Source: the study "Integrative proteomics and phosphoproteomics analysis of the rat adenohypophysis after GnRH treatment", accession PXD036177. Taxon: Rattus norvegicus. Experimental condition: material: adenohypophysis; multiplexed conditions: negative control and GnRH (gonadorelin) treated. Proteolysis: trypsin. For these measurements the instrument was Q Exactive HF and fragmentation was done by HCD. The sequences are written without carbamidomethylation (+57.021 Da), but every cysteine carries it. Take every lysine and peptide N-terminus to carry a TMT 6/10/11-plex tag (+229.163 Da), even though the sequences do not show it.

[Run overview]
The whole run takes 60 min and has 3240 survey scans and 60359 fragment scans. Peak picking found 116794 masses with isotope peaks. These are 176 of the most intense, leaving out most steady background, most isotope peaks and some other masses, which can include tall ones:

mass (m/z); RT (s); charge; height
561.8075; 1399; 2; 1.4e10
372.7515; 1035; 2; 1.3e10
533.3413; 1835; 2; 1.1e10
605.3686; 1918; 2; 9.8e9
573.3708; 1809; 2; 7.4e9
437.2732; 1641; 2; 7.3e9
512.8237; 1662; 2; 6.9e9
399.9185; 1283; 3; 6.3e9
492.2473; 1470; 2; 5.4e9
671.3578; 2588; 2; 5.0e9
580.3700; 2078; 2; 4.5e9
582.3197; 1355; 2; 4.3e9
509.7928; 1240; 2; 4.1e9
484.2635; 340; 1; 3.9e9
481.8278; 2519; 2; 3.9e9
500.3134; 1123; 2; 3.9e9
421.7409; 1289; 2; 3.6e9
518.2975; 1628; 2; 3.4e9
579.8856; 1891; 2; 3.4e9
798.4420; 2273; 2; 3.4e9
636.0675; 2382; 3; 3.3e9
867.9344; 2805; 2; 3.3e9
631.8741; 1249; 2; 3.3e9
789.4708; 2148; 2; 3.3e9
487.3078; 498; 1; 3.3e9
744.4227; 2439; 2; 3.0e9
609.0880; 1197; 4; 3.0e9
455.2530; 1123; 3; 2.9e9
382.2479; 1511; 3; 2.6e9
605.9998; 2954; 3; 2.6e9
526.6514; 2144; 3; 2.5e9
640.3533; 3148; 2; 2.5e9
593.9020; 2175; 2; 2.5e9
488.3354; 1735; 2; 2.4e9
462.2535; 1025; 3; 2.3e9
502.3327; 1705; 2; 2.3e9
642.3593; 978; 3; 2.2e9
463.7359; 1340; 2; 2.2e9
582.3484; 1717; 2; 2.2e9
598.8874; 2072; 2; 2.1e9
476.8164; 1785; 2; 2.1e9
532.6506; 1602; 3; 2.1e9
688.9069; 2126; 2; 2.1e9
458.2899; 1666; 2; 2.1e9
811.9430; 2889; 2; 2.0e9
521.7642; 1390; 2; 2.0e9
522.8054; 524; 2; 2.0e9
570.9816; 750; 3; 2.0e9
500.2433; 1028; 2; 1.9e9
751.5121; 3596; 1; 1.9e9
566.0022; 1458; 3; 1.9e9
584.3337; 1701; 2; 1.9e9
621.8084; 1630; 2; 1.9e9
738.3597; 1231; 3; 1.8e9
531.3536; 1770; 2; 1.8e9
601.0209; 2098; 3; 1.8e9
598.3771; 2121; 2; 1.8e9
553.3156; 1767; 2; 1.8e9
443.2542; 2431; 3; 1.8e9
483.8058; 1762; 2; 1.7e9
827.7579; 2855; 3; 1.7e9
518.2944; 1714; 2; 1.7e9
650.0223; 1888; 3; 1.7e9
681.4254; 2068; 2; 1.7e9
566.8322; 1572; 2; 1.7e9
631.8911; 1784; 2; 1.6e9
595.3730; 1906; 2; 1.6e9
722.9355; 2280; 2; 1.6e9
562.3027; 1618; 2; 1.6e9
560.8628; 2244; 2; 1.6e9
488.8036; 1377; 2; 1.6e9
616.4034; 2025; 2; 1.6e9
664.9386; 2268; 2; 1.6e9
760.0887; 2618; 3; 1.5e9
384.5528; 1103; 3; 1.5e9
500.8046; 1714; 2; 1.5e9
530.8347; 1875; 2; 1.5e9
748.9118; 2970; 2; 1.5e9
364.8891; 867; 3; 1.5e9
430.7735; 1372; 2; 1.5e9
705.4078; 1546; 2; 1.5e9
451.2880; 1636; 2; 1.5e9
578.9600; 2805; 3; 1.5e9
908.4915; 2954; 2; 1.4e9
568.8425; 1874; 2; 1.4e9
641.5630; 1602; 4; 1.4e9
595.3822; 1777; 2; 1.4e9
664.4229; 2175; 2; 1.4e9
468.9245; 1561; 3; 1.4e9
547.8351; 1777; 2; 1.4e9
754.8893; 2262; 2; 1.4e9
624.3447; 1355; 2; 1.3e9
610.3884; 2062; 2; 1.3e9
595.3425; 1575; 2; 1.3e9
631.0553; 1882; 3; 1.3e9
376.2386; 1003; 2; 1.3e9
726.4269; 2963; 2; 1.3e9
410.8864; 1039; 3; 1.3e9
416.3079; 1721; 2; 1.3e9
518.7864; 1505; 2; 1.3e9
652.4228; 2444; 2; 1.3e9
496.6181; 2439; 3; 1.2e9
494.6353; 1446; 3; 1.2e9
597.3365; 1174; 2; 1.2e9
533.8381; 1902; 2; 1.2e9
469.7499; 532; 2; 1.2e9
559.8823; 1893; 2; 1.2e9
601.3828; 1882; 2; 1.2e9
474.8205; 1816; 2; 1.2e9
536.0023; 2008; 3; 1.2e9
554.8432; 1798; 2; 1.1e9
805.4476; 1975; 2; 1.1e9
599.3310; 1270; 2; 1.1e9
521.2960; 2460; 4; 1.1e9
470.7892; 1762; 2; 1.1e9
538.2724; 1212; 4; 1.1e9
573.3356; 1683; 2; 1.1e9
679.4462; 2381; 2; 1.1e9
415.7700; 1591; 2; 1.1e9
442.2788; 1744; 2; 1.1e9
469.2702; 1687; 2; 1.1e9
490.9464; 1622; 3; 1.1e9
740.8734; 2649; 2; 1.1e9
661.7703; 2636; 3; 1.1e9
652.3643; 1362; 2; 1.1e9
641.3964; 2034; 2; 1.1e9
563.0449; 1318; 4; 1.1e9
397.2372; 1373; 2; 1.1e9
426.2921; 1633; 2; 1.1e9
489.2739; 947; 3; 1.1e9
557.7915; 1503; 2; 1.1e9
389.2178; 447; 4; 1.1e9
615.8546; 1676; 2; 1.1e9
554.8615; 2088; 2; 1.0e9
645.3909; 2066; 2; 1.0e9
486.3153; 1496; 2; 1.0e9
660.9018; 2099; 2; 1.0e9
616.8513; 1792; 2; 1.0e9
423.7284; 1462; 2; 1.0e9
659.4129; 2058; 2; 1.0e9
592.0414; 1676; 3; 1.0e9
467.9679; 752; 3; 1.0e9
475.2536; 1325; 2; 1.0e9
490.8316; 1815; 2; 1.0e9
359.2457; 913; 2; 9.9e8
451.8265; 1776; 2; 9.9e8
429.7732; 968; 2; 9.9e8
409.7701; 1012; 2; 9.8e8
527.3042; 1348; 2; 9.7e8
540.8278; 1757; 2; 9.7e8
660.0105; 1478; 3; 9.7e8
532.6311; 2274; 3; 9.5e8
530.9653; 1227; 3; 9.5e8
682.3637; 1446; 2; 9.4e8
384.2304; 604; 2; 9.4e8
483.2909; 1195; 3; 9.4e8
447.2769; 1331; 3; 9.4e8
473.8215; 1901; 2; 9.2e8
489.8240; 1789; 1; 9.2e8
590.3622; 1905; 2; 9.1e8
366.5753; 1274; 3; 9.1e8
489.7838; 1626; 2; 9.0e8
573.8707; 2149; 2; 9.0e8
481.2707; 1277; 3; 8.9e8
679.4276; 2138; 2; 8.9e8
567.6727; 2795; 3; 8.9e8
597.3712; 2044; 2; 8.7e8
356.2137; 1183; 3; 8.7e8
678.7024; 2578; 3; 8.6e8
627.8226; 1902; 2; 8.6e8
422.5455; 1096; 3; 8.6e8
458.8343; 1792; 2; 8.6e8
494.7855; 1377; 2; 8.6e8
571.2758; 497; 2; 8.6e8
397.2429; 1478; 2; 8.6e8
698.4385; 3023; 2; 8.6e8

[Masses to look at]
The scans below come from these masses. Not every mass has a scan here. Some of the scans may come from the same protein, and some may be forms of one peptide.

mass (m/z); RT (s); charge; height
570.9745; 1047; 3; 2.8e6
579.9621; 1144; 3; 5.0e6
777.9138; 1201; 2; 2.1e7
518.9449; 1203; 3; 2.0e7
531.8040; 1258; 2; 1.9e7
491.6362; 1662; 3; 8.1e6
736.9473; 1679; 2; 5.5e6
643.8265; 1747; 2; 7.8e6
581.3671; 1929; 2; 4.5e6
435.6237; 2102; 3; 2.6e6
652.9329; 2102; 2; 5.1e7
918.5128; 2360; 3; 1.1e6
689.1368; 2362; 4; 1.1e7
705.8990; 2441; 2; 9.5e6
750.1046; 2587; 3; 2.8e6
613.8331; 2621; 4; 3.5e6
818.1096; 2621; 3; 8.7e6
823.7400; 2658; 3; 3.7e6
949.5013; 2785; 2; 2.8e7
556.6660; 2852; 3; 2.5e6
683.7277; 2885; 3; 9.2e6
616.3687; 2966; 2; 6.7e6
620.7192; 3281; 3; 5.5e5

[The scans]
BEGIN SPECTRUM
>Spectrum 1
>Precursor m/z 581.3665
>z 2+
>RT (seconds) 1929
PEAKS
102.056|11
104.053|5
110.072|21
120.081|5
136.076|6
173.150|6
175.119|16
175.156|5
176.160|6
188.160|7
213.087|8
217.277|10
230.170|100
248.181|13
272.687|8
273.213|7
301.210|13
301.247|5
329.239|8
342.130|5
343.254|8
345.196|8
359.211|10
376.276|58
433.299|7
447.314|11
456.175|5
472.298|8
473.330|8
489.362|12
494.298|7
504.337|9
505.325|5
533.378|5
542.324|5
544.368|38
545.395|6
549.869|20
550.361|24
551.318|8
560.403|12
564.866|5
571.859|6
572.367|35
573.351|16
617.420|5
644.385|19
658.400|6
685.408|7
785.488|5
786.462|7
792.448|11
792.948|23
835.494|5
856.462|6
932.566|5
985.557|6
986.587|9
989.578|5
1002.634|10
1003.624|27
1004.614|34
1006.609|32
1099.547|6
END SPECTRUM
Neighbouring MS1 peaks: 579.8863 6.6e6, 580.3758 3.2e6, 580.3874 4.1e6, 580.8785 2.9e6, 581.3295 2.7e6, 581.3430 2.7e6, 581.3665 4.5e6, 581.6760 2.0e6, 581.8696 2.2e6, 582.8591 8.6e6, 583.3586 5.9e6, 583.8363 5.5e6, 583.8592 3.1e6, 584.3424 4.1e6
Ions assigned: 230.170 [cleaved tag], 345.196 [b1], 376.276 [y1], 433.299 [y2], 504.337 [y3], 572.367 [parent-H2O++], 617.420 [y4], 658.400 [b4], 786.462 [b6]
Top candidate: DSLLAGK
Match confidence: 0.98

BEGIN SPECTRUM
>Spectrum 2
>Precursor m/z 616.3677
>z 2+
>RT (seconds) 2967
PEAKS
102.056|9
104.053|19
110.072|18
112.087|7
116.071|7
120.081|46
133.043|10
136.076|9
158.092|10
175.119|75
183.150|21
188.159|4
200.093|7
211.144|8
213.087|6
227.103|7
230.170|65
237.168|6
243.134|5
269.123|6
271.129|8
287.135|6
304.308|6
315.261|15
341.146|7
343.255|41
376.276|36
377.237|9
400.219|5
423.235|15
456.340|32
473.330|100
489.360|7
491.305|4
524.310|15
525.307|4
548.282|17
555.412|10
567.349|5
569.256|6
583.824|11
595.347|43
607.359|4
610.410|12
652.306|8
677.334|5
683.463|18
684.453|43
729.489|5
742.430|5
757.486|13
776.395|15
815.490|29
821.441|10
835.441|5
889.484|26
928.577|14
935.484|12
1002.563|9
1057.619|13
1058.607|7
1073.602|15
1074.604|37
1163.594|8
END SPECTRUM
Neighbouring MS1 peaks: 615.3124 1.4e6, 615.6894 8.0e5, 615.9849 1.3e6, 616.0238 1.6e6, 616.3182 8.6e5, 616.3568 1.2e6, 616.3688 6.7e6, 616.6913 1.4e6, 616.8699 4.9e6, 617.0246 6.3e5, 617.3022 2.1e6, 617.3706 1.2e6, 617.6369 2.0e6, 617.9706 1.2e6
Ions assigned: 102.056 [imm E], 104.053 [imm M], 112.087 [imm R-NH3], 158.092 [y1-NH3], 175.119 [y1], 230.170 [cleaved tag], 287.135 [y2-NH3], 315.261 [a1], 343.255 [b1], 400.219 [y3-NH3], 456.340 [b2], 548.282 [y4], 555.412 [b3], 607.359 [parent-H2O++], 677.334 [y5], 684.453 [b4], 776.395 [y6], 815.490 [b5], 889.484 [y7], 928.577 [b6], 1057.619 [b7]
Top candidate: LIVEMLER
Match confidence: 0.95
Runners-up: LLVEMLER - 0.05

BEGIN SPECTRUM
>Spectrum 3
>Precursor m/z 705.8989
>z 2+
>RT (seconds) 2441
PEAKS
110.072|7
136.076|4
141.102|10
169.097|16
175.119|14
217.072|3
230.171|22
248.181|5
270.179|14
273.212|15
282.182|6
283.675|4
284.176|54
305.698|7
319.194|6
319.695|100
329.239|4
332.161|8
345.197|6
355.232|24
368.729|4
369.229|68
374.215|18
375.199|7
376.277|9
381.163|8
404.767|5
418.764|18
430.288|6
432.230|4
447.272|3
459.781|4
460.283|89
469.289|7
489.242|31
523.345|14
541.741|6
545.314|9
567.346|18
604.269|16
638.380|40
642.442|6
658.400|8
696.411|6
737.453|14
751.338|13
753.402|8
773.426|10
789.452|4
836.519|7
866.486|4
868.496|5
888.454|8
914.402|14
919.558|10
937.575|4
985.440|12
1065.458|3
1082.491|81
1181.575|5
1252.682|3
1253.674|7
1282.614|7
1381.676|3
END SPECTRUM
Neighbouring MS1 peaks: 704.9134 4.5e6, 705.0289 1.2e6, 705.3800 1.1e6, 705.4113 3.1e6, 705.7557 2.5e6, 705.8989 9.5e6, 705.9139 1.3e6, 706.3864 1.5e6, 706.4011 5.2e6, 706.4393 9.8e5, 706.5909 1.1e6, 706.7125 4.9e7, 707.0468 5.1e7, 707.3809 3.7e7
Ions assigned: 230.171 [cleaved tag], 345.197 [b1], 376.277 [y1], 432.230 [b2], 523.345 [y2], 545.314 [b3], 658.400 [b4], 753.402 [y4], 773.426 [b5], 866.486 [y5], 888.454 [b6]
Top candidate: DSIIN(+0.98)DFK
Match confidence: 0.90

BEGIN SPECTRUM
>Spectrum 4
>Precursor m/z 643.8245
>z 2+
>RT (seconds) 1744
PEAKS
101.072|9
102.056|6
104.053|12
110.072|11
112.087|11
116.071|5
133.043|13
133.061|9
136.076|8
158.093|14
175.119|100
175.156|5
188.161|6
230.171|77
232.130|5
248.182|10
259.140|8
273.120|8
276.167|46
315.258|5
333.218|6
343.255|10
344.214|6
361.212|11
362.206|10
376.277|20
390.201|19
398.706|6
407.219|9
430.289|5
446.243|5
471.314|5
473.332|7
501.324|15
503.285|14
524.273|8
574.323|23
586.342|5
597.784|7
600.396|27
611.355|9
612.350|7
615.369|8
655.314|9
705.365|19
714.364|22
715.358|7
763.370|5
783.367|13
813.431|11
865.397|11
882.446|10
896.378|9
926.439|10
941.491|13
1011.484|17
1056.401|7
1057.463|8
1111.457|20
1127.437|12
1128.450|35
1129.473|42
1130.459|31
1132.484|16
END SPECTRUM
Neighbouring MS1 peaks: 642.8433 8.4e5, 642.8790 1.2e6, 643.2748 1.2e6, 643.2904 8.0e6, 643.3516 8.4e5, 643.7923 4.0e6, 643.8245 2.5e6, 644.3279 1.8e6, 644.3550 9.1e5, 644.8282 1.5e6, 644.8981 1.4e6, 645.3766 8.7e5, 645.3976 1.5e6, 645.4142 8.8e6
Ions assigned: 101.072 [imm Q], 102.056 [imm E], 104.053 [imm M], 112.087 [imm R-NH3], 136.076 [imm Y], 158.093 [y1-NH3], 175.119 [y1], 230.171 [cleaved tag], 259.140 [y2-NH3], 276.167 [y2], 333.218 [a1], 361.212 [b1], 524.273 [b2], 655.314 [b3], 763.370 [y6], 783.367 [b4], 882.446 [b5], 926.439 [y7], 1011.484 [b6]
Top candidate: MYMQVETR
Match confidence: 0.99
Likely co-fragmented peptide: CIAMCMDR [z=2] - 503.285 [b2], 574.323 [b3], 705.365 [b4], 865.397 [b5], 896.378 [y7], 1111.457 [b7]

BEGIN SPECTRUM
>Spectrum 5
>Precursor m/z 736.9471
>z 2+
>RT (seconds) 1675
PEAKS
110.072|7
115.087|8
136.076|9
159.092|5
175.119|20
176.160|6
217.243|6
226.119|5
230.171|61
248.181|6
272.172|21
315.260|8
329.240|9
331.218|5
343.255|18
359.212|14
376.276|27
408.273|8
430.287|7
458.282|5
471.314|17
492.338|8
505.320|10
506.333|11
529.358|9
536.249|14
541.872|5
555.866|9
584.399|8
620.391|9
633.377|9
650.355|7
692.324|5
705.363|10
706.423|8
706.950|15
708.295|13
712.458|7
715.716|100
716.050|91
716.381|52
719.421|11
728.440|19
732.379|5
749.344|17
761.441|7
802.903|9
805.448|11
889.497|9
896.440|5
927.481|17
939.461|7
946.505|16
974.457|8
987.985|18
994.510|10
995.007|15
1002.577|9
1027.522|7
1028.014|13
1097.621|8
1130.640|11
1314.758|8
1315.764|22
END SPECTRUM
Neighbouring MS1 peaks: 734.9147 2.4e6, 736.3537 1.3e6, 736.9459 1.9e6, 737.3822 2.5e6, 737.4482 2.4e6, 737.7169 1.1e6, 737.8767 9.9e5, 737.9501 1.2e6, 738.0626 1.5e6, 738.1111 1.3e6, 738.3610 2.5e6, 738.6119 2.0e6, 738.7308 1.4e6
Ions assigned: 230.171 [cleaved tag], 315.260 [a1], 343.255 [b1], 376.276 [y1], 471.314 [b2], 505.320 [y2], 584.399 [b3], 633.377 [y3], 712.458 [b4], 728.440 [parent-NH3++], 761.441 [y4], 889.497 [y5], 1002.577 [y6], 1097.621 [b7], 1130.640 [y7]
Top candidate: LQLQQQEK
Match confidence: 0.99

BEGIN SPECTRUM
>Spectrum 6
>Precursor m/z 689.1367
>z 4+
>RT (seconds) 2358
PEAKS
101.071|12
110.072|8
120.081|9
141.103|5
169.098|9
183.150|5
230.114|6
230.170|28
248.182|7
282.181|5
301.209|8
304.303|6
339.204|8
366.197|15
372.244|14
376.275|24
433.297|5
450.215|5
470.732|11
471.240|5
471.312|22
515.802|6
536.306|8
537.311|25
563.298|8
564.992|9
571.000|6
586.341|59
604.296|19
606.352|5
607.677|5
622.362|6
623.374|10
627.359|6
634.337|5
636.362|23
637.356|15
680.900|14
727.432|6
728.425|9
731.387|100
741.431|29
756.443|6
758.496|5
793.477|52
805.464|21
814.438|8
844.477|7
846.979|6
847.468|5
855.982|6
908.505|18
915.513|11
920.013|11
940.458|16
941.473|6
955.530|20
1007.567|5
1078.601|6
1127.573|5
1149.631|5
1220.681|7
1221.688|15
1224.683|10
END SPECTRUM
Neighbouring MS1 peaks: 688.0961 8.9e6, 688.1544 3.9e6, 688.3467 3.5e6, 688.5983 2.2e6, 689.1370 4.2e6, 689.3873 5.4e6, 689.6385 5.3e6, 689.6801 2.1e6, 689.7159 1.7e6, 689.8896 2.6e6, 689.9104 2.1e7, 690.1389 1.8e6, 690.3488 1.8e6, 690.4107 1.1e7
Ions assigned: 101.071 [imm Q], 110.072 [imm H], 230.170 [cleaved tag], 282.181 [internal-AIP], 339.204 [internal-PIQ], 366.197 [y7++], 450.215 [y4], 537.311 [b5++], 563.298 [y5], 571.000 [b11+++], 627.359 [b7-H2O++], 634.337 [y6], 636.362 [b7++], 637.356 [b13+++], 731.387 [y7], 741.431 [b9++], 805.464 [b10++], 844.477 [y8], 846.979 [b11-H2O++], 847.468 [b11-NH3++], 855.982 [b11++], 915.513 [y9], 920.013 [b12++], 955.530 [b13++]
Top candidate: HGYEKPTPIQTQAIPAIMSGR
Match confidence: 0.99

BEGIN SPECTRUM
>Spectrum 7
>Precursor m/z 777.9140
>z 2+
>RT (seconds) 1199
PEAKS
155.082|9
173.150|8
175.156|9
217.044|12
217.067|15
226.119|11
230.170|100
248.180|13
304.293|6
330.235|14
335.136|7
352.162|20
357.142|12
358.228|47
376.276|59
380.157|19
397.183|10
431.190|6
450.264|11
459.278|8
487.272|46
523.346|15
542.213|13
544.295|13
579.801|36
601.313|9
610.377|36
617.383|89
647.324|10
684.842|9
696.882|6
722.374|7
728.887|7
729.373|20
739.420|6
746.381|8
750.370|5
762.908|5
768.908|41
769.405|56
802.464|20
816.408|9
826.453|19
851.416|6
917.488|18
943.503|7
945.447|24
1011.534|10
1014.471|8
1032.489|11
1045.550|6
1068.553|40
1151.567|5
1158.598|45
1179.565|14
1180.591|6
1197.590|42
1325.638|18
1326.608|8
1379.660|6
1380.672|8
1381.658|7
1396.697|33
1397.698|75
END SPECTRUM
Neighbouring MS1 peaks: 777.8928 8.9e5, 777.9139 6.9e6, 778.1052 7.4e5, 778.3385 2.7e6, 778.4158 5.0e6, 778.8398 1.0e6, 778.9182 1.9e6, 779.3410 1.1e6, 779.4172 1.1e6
Ions assigned: 230.170 [cleaved tag], 330.235 [a1], 358.228 [b1], 376.276 [y1], 459.278 [a2], 487.272 [b2], 523.346 [y2], 544.295 [b3], 601.313 [b4], 610.377 [y3], 729.373 [b5], 739.420 [y4], 768.908 [parent-H2O++], 769.405 [parent-NH3++], 816.408 [b6], 826.453 [y5], 945.447 [b7], 1011.534 [y7], 1014.471 [b8-H2O], 1032.489 [b8], 1068.553 [y8], 1197.590 [y9]
Top candidate: QEGGQSESFK
Match confidence: 0.99

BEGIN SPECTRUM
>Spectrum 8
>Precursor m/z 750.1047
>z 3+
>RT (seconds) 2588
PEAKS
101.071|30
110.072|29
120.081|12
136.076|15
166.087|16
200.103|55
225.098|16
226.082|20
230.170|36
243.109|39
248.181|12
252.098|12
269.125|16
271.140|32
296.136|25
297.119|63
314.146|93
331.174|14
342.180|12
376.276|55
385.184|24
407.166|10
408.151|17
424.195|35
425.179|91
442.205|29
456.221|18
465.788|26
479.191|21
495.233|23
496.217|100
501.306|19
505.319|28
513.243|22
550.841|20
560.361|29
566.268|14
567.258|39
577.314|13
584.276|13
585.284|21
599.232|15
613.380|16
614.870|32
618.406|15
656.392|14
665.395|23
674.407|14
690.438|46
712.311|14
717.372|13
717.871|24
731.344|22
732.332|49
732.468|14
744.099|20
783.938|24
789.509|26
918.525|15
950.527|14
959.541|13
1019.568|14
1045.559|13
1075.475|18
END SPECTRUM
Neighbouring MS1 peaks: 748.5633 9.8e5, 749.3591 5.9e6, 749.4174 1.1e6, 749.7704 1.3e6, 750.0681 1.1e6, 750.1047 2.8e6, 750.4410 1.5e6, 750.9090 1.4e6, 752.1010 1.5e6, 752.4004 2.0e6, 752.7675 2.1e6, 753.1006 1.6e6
Ions assigned: 101.071 [imm Q], 230.170 [cleaved tag], 376.276 [y1], 465.788 [b4++], 501.306 [b5++], 505.319 [y2], 550.841 [b6++], 614.870 [b7++], 618.406 [y3], 656.392 [b8-H2O++], 665.395 [b8++], 744.099 [parent-NH3+++], 918.525 [y5], 1019.568 [y6]
Top candidate: KDIDAVQTWNLEK picked at isotope +1
Match confidence: 0.99

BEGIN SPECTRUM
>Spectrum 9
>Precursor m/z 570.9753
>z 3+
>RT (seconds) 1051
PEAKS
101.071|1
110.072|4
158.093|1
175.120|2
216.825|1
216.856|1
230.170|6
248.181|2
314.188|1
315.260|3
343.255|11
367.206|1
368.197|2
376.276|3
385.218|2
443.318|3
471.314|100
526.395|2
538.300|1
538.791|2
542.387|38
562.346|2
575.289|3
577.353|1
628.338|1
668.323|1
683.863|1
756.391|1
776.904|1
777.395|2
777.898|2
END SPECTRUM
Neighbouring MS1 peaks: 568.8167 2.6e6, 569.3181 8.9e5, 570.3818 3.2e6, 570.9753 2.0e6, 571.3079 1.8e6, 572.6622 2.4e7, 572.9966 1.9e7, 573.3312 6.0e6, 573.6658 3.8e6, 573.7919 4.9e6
Ions assigned: 230.170 [cleaved tag], 376.276 [y1], 562.346 [y3], 575.289 [b8++], 668.323 [b10++], 683.863 [y10++]
Top candidate: DAYRPTTDADK
Match confidence: 0.90

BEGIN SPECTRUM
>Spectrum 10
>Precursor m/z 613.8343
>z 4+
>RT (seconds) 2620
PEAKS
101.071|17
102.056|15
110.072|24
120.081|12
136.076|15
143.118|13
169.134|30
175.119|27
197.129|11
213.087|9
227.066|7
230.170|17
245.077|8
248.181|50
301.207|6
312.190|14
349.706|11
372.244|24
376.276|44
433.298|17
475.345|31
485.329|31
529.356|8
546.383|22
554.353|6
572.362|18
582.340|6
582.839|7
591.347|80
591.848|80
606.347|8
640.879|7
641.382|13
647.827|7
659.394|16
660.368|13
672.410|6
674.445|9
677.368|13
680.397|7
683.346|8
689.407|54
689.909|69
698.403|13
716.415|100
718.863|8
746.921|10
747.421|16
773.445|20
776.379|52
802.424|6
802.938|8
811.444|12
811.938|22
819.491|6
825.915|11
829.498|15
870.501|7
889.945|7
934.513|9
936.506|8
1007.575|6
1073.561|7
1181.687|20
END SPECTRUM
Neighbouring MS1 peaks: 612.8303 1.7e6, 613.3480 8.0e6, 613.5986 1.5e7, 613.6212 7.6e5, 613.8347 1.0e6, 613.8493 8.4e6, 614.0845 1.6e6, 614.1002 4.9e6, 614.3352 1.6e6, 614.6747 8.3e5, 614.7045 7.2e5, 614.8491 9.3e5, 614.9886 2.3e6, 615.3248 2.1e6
Ions assigned: 101.071 [imm Q], 102.056 [imm E], 110.072 [imm H], 230.170 [cleaved tag], 301.207 [b1], 376.276 [y1], 475.345 [y2], 529.356 [y3-NH3], 546.383 [y3], 647.827 [b9++], 674.445 [y4], 683.346 [b10++], 718.863 [b11++], 776.379 [b12++], 825.915 [b13++], 889.945 [b14++]
Top candidate: ALEEEIENHAADVQQAVK
Match confidence: 0.99

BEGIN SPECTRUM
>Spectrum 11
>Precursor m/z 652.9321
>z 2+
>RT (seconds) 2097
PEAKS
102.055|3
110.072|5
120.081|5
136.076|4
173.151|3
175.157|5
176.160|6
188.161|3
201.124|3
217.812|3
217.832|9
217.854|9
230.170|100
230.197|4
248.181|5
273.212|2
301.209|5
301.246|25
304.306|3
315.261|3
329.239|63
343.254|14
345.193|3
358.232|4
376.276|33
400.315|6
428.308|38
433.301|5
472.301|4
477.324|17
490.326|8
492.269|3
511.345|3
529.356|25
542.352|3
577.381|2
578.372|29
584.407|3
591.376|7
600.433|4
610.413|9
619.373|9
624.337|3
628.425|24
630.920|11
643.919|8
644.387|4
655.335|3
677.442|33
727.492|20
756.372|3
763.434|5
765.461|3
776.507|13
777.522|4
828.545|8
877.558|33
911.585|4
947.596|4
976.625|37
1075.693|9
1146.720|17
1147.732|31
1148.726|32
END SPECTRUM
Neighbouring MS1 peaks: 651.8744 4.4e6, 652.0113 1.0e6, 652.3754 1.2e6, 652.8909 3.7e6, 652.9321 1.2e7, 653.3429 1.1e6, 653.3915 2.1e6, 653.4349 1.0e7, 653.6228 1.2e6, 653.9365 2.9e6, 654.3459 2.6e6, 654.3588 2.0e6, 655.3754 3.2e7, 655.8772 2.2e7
Ions assigned: 201.124 [internal-VT], 230.170 [cleaved tag], 301.246 [a1], 329.239 [b1], 376.276 [y1], 400.315 [a2], 428.308 [b2], 477.324 [y2], 511.345 [b3-H2O], 529.356 [b3], 578.372 [y3], 600.433 [a4], 610.413 [b4-H2O], 628.425 [b4], 677.442 [y4], 727.492 [b5], 776.507 [y5], 828.545 [b6], 877.558 [y6], 911.585 [b7-H2O], 976.625 [y7]
Top candidate: VVTVVTTK
Match confidence: 0.99

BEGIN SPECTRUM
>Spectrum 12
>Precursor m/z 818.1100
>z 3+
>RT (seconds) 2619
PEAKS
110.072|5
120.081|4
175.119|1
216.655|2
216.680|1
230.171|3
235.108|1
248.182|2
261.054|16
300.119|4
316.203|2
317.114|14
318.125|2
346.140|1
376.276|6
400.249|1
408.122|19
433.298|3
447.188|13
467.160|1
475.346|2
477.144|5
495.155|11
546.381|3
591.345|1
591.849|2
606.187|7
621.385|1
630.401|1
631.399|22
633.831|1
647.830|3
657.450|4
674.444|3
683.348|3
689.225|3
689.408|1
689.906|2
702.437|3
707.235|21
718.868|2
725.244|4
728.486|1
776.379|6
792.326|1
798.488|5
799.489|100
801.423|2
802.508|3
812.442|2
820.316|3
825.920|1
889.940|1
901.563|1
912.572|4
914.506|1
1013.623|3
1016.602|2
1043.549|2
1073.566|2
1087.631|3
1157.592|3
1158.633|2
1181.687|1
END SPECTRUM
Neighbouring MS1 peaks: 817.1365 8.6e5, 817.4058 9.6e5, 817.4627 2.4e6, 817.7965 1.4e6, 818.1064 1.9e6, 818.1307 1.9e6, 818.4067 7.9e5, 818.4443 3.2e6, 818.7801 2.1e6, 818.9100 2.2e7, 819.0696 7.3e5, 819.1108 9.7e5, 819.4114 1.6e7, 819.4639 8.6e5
The same neutral mass as scan 10, at another charge and at about the same time. Shared peaks include scan 10's b11++, b12++, b13++, b14++, y1, y2, y3 and y4.
Ions assigned: 110.072 [imm H], 230.171 [cleaved tag], 376.276 [y1], 475.346 [y2], 546.381 [y3], 647.830 [b9++], 674.444 [y4], 683.348 [b10++], 718.868 [b11++], 776.379 [b12++], 801.423 [b5], 802.508 [y5], 812.442 [parent-NH3+++], 825.920 [b13++], 889.940 [b14++], 901.563 [y6], 914.506 [b6], 1016.602 [y7], 1043.549 [b7], 1087.631 [y8], 1157.592 [b8]
Top candidate: ALEEEIENHAADVQQAVK
Match confidence: 0.99

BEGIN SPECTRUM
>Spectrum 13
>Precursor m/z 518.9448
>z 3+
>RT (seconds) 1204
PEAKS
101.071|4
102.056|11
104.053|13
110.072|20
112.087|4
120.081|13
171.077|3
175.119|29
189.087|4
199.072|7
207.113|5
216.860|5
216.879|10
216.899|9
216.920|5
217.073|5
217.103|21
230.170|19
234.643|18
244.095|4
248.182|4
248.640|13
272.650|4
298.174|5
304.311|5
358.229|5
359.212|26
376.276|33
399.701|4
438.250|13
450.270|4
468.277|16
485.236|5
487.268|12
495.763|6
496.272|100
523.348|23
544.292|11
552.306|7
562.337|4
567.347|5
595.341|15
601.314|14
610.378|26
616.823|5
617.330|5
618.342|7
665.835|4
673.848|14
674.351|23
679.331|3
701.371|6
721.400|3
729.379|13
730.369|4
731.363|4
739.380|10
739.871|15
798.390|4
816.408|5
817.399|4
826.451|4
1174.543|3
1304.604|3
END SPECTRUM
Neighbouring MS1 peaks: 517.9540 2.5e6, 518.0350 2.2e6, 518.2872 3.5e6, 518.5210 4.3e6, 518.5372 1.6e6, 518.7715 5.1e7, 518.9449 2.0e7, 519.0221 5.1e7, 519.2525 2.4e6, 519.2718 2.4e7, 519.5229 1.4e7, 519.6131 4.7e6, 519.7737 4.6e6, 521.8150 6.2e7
The same neutral mass as scan 7, at another charge and at about the same time. Shared peaks include that scan's b3, b4, b5, b6, y1, y2, y3 and y5.
Ions assigned: 101.071 [imm Q], 102.056 [imm E], 120.081 [imm F], 230.170 [cleaved tag], 244.095 [internal-EGG], 358.229 [b1], 376.276 [y1], 487.268 [b2], 523.348 [y2], 544.292 [b3], 601.314 [b4], 610.378 [y3], 721.400 [y4-H2O], 729.379 [b5], 798.390 [b6-H2O], 816.408 [b6], 826.451 [y5]
Top candidate: QEGGQSESFK
Match confidence: 0.99

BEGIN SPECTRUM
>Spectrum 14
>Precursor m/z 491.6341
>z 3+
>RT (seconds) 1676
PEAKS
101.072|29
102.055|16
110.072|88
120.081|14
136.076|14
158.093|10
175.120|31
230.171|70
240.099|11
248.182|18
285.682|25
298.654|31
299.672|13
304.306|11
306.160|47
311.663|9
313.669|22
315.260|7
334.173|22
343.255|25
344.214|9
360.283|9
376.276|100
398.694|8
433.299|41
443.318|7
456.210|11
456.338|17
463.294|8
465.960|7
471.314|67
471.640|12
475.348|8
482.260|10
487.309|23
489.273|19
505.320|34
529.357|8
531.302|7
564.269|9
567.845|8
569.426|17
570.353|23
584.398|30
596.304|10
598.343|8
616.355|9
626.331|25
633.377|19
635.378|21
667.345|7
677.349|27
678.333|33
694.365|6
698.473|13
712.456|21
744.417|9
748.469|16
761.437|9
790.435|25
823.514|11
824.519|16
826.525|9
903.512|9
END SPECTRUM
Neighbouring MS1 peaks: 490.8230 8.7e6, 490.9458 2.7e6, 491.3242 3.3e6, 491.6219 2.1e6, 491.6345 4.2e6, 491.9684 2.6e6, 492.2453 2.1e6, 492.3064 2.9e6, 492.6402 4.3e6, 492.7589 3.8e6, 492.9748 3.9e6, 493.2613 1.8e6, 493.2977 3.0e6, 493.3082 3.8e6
The same neutral mass as scan 5, in a different charge state and at about the same time. Recurring here: scan 5's b1, b2, b3, b4, y1, y2, y3 and y4.
Ions assigned: 101.072 [imm Q], 102.055 [imm E], 230.171 [cleaved tag], 315.260 [a1], 343.255 [b1], 376.276 [y1], 443.318 [a2], 471.314 [b2], 487.309 [y2-H2O], 505.320 [y2], 584.398 [b3], 616.355 [y3-NH3], 633.377 [y3], 712.456 [b4], 744.417 [y4-NH3], 761.437 [y4]
Top candidate: LQLQQQEK
Match confidence: 0.99

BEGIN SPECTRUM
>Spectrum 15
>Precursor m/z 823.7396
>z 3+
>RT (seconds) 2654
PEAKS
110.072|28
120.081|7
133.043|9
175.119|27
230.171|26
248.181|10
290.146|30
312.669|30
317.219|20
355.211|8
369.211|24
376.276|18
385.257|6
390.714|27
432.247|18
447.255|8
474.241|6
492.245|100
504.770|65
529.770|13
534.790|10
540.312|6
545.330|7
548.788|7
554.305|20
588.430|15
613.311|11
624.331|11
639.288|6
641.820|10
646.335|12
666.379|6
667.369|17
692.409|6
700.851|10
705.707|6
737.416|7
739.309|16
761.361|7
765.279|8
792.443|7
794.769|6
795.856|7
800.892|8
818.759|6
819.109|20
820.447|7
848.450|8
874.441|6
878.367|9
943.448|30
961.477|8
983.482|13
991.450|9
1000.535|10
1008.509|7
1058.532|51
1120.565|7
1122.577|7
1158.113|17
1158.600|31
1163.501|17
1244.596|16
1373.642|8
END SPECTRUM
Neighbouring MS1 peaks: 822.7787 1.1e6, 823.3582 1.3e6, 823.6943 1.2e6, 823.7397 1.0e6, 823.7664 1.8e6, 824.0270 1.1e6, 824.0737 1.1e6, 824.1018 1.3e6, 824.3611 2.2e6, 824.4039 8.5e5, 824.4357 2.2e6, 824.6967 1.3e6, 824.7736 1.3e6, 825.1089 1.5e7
Ions assigned: 110.072 [imm H], 133.043 [imm C(cam)], 175.119 [y1], 230.171 [cleaved tag], 312.669 [b4++], 369.211 [b5++], 385.257 [y3], 492.245 [b7++], 529.770 [y9++], 548.788 [b8++], 613.311 [b9++], 624.331 [b4], 641.820 [b10++], 646.335 [y5], 737.416 [b5], 761.361 [y6], 874.441 [y7], 961.477 [y8], 983.482 [b7], 1058.532 [y9], 1244.596 [y11], 1373.642 [y12]
Top candidate: AAHDLMDIEGEPSLDCTPIR
Match confidence: 0.99

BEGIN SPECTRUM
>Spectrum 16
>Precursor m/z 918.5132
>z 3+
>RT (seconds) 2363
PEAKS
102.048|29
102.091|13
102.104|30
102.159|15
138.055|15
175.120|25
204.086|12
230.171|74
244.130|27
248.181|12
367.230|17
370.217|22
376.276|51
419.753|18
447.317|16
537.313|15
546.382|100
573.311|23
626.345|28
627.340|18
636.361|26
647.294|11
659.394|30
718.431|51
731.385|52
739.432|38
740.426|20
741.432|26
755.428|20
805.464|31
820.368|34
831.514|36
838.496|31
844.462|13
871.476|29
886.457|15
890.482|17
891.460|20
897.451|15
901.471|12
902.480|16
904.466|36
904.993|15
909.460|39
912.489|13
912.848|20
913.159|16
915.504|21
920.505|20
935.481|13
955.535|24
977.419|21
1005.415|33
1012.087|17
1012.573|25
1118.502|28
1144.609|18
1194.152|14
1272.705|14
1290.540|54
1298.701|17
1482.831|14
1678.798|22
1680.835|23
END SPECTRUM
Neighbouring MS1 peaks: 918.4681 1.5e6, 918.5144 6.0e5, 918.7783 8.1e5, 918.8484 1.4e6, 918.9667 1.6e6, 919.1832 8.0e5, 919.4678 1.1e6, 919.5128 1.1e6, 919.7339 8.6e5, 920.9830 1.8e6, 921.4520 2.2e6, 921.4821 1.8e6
Same neutral mass as scan 6, in a different charge state and at about the same time. Recurring here: that scan's b5++, b7++, b9++, b10++, b13++, y7, y8 and y9.
Ions assigned: 175.120 [y1], 230.171 [cleaved tag], 367.230 [b1], 537.313 [b5++], 636.361 [b7++], 731.385 [y7], 741.432 [b9++], 805.464 [b10++], 844.462 [y8], 912.489 [parent-H2O+++], 912.848 [parent-NH3+++], 915.504 [y9], 955.535 [b13++], 1012.087 [b14++], 1144.609 [y11], 1194.152 [y20++], 1482.831 [y14]
Top candidate: HGYEKPTPIQTQAIPAIMSGR
Match confidence: 0.90

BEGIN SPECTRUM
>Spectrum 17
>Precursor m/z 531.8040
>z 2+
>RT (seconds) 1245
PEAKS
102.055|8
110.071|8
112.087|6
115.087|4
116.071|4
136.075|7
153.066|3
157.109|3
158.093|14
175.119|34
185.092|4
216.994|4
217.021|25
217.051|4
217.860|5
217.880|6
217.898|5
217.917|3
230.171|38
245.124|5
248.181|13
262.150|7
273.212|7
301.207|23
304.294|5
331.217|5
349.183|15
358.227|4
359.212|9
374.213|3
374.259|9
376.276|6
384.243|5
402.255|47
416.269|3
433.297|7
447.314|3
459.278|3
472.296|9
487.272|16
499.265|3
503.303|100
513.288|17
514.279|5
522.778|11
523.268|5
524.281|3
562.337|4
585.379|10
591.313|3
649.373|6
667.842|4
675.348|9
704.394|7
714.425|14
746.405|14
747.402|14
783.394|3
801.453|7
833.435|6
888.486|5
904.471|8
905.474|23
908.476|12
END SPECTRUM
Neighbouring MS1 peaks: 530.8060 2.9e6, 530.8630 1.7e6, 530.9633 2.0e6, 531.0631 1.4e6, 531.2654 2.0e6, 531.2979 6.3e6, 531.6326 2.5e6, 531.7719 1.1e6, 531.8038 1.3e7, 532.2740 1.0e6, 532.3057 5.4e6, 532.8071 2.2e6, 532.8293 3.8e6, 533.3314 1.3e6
Ions assigned: 102.055 [imm E], 112.087 [imm R-NH3], 157.109 [y1-H2O], 158.093 [y1-NH3], 175.119 [y1], 230.171 [cleaved tag], 245.124 [y2-NH3], 262.150 [y2], 331.217 [a1], 349.183 [y3], 359.212 [b1], 472.296 [b2], 585.379 [b3], 591.313 [y5], 704.394 [y6], 714.425 [b4], 801.453 [b5], 888.486 [b6]
Top candidate: ELIESSR
Match confidence: 0.99

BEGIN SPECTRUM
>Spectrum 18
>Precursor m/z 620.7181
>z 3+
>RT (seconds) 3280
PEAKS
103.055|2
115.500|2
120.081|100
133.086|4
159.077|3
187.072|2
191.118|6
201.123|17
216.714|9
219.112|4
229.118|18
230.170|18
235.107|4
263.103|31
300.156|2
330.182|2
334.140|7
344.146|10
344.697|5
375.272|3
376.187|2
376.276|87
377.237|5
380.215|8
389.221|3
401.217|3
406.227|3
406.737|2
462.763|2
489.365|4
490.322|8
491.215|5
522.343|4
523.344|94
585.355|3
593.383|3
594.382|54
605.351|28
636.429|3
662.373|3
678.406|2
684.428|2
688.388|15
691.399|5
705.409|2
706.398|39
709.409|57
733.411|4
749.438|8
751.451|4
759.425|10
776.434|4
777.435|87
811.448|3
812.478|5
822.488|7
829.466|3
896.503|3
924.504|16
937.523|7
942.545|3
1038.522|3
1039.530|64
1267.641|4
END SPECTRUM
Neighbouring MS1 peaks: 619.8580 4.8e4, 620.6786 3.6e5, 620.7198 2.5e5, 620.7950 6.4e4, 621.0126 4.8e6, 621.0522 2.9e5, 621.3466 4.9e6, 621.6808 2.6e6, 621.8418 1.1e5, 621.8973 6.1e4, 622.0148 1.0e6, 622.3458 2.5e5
Ions assigned: 120.081 [imm F], 230.170 [cleaved tag], 300.156 [internal-ALD], 376.187 [internal-LDF], 376.276 [y1], 489.365 [y2], 585.355 [b3], 636.429 [y3], 684.428 [b4], 751.451 [y4], 812.478 [b5]
Top candidate: LQNVQIALDFLK
Match confidence: 0.98

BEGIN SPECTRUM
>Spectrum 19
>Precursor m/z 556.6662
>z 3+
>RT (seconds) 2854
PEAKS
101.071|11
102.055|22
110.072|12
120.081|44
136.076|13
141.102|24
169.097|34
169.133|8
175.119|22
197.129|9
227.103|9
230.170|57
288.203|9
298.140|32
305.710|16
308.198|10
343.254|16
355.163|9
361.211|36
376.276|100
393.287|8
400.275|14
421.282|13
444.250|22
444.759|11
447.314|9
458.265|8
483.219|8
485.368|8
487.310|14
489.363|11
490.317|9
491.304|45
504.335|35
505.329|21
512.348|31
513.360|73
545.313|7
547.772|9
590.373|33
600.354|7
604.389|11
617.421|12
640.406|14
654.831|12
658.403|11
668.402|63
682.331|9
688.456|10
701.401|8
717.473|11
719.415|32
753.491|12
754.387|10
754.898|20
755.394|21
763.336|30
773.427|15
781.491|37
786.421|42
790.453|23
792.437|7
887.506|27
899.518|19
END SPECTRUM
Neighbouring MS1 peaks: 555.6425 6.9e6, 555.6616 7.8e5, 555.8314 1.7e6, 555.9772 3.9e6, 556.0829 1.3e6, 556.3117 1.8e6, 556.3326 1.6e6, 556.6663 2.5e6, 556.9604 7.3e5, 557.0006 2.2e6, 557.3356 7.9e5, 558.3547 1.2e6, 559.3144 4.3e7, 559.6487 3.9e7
Ions assigned: 102.055 [imm E], 230.170 [cleaved tag], 298.140 [internal-PAE], 308.198 [internal-PPL], 361.211 [b1], 376.276 [y1], 421.282 [internal-PPLI], 458.265 [b2], 491.304 [y2], 590.373 [y3], 640.406 [a4], 668.402 [b4], 701.401 [y4-H2O], 719.415 [y4], 753.491 [a5], 773.427 [y5-NH3], 781.491 [b5], 790.453 [y5], 887.506 [y6]
Top candidate: MPPLIPAEVDK
Match confidence: 0.99

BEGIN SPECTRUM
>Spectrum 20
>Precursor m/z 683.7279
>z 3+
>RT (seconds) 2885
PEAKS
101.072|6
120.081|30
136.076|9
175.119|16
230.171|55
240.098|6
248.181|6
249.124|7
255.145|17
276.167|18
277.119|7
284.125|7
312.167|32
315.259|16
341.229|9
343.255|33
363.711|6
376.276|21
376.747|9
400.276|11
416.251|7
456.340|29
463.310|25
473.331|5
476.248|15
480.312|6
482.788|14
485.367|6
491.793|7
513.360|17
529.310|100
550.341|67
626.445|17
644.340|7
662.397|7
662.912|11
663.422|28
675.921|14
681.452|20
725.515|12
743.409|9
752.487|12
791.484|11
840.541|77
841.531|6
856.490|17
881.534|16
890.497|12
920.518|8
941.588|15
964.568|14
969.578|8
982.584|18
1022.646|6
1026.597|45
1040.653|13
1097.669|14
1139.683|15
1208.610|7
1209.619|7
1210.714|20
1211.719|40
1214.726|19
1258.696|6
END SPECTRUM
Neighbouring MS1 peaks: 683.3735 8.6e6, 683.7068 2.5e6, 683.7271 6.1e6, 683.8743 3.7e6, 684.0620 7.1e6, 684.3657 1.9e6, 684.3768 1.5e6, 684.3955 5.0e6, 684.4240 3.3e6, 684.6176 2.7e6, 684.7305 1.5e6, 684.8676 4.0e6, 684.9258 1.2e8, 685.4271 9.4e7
Ions assigned: 101.072 [imm Q], 120.081 [imm F], 230.171 [cleaved tag], 315.259 [a1], 343.255 [b1], 376.276 [y1], 456.340 [b2], 463.310 [y2], 550.341 [y3], 663.422 [y4], 681.452 [b4], 752.487 [b5], 791.484 [y5], 881.534 [b6], 920.518 [y6], 964.568 [b7-H2O], 982.584 [b7], 1258.696 [b9]
Top candidate: LLPQAETFEQLSSK
Match confidence: 0.99

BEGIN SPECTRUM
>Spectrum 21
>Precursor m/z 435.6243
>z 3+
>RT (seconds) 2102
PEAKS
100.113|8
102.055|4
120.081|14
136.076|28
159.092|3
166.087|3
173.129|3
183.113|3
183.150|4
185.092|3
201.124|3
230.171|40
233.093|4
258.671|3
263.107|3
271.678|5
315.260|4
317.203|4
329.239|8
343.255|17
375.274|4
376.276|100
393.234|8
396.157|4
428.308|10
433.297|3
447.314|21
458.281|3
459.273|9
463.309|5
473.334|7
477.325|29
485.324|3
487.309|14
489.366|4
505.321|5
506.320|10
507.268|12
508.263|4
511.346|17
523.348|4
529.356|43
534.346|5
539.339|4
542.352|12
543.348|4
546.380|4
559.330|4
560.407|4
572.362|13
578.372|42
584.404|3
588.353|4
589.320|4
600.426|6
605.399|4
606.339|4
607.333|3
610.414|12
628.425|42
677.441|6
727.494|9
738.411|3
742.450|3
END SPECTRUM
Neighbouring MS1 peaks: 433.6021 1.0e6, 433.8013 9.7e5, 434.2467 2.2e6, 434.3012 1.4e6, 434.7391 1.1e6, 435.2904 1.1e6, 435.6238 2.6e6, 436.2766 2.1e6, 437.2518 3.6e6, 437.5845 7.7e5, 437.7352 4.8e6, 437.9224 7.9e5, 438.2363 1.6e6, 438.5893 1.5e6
Same neutral mass as scan 11, in a different charge state and at about the same time. Recurring here: that scan's b2, b3, b4, b5, y1, y2, y3 and y4.
Ions assigned: 173.129 [internal-VT-CO], 183.113 [internal-VT-H2O], 201.124 [internal-VT], 230.171 [cleaved tag], 329.239 [b1], 376.276 [y1], 428.308 [b2], 477.325 [y2], 511.346 [b3-H2O], 529.356 [b3], 578.372 [y3], 600.426 [a4], 610.414 [b4-H2O], 628.425 [b4], 677.441 [y4], 727.494 [b5]
Top candidate: VVTVVTTK
Match confidence: 0.99

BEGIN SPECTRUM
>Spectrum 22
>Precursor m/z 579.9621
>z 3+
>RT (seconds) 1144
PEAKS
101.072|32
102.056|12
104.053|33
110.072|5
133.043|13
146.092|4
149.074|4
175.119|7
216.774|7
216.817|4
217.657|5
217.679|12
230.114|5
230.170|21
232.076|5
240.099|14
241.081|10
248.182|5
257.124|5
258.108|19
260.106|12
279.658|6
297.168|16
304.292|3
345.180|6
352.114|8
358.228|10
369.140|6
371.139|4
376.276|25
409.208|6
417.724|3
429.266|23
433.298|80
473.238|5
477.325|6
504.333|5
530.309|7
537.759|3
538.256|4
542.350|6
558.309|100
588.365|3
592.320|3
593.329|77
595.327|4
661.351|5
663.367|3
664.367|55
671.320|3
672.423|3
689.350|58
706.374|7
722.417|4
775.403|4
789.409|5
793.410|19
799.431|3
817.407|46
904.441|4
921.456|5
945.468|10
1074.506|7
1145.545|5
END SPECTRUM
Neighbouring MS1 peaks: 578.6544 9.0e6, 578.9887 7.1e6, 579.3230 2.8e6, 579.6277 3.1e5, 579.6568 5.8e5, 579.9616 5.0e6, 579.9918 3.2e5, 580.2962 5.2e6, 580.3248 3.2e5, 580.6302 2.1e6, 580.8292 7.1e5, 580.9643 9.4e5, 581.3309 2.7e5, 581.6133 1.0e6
Ions assigned: 101.072 [imm Q], 102.056 [imm E], 104.053 [imm M], 133.043 [imm C(cam)], 230.114 [internal-QE-CO], 230.170 [cleaved tag], 232.076 [internal-AC], 240.099 [internal-QE-H2O], 257.124 [internal-QQ], 258.108 [internal-QE], 260.106 [internal-MQ], 297.168 [y3++], 358.228 [b1], 376.276 [y1], 429.266 [b2], 433.298 [y2], 530.309 [a3], 558.309 [b3], 593.329 [y3], 661.351 [a4], 664.367 [y4], 689.350 [b4], 775.403 [y5-H2O], 789.409 [a5], 793.410 [y5], 817.407 [b5], 904.441 [y6-NH3], 945.468 [b6], 1074.506 [b7], 1145.545 [b8]
Top candidate: QAEMQQEACGK
Match confidence: 0.99

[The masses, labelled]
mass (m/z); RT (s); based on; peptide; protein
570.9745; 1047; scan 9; DAYRPTTDADK; Macf1
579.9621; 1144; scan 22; QAEMQQEACGK; Plvap
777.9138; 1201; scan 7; QEGGQSESFK; Ddx46
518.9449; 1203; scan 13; QEGGQSESFK; Ddx46
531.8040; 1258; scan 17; ELIESSR; Macf1
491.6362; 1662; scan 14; LQLQQQEK; Macf1
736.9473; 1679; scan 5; LQLQQQEK; Macf1
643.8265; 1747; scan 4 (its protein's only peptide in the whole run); MYMQVETR; Cybc1 (rests on one peptide)
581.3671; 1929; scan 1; DSLLAGK; Plvap
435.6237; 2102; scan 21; VVTVVTTK; Ddx46
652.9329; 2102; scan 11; VVTVVTTK; Ddx46
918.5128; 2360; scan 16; HGYEKPTPIQTQAIPAIMSGR; Ddx46
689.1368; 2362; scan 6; HGYEKPTPIQTQAIPAIMSGR; Ddx46
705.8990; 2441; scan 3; DSIIN(+0.98)DFK; Ddx46
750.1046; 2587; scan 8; KDIDAVQTWNLEK picked at isotope +1; Macf1
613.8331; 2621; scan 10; ALEEEIENHAADVQQAVK; Macf1
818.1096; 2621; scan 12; ALEEEIENHAADVQQAVK; Macf1
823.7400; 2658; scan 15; AAHDLMDIEGEPSLDCTPIR; Macf1
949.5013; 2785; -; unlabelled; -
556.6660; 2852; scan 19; MPPLIPAEVDK; Macf1
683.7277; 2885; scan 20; LLPQAETFEQLSSK; Macf1
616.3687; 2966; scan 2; LIVEMLER; Macf1 (or a close relative)
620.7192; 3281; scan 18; LQNVQIALDFLK; Macf1

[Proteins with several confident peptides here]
- Scans 1 and 22: 2 peptides of Plasmalemma vesicle-associated protein (Plvap, Q9WV78). These scans cover residues 183-189 and 191-201 of its 438 residues.
- Scans 2, 5, 8, 9, 10, 12, 14, 15, 17, 18, 19 and 20: 10 peptides of Microtubule-actin cross-linking factor 1 (Macf1, D3ZHV2). These scans cover residues 136-147, 408-415, 965-977, 1997-2016, 2138-2145, 2152-2165, 3431-3448, 3958-3968, 4769-4775 and 5153-5163 of its 5430 residues. 1 of the peptides could also come from a close relative.
- Scans 3, 6, 7, 11, 13, 16 and 21: 4 peptides of Probable ATP-dependent RNA helicase DDX46 (Ddx46, Q62780). These scans cover residues 264-271, 390-410, 659-666 and 922-931 of its 1032 residues.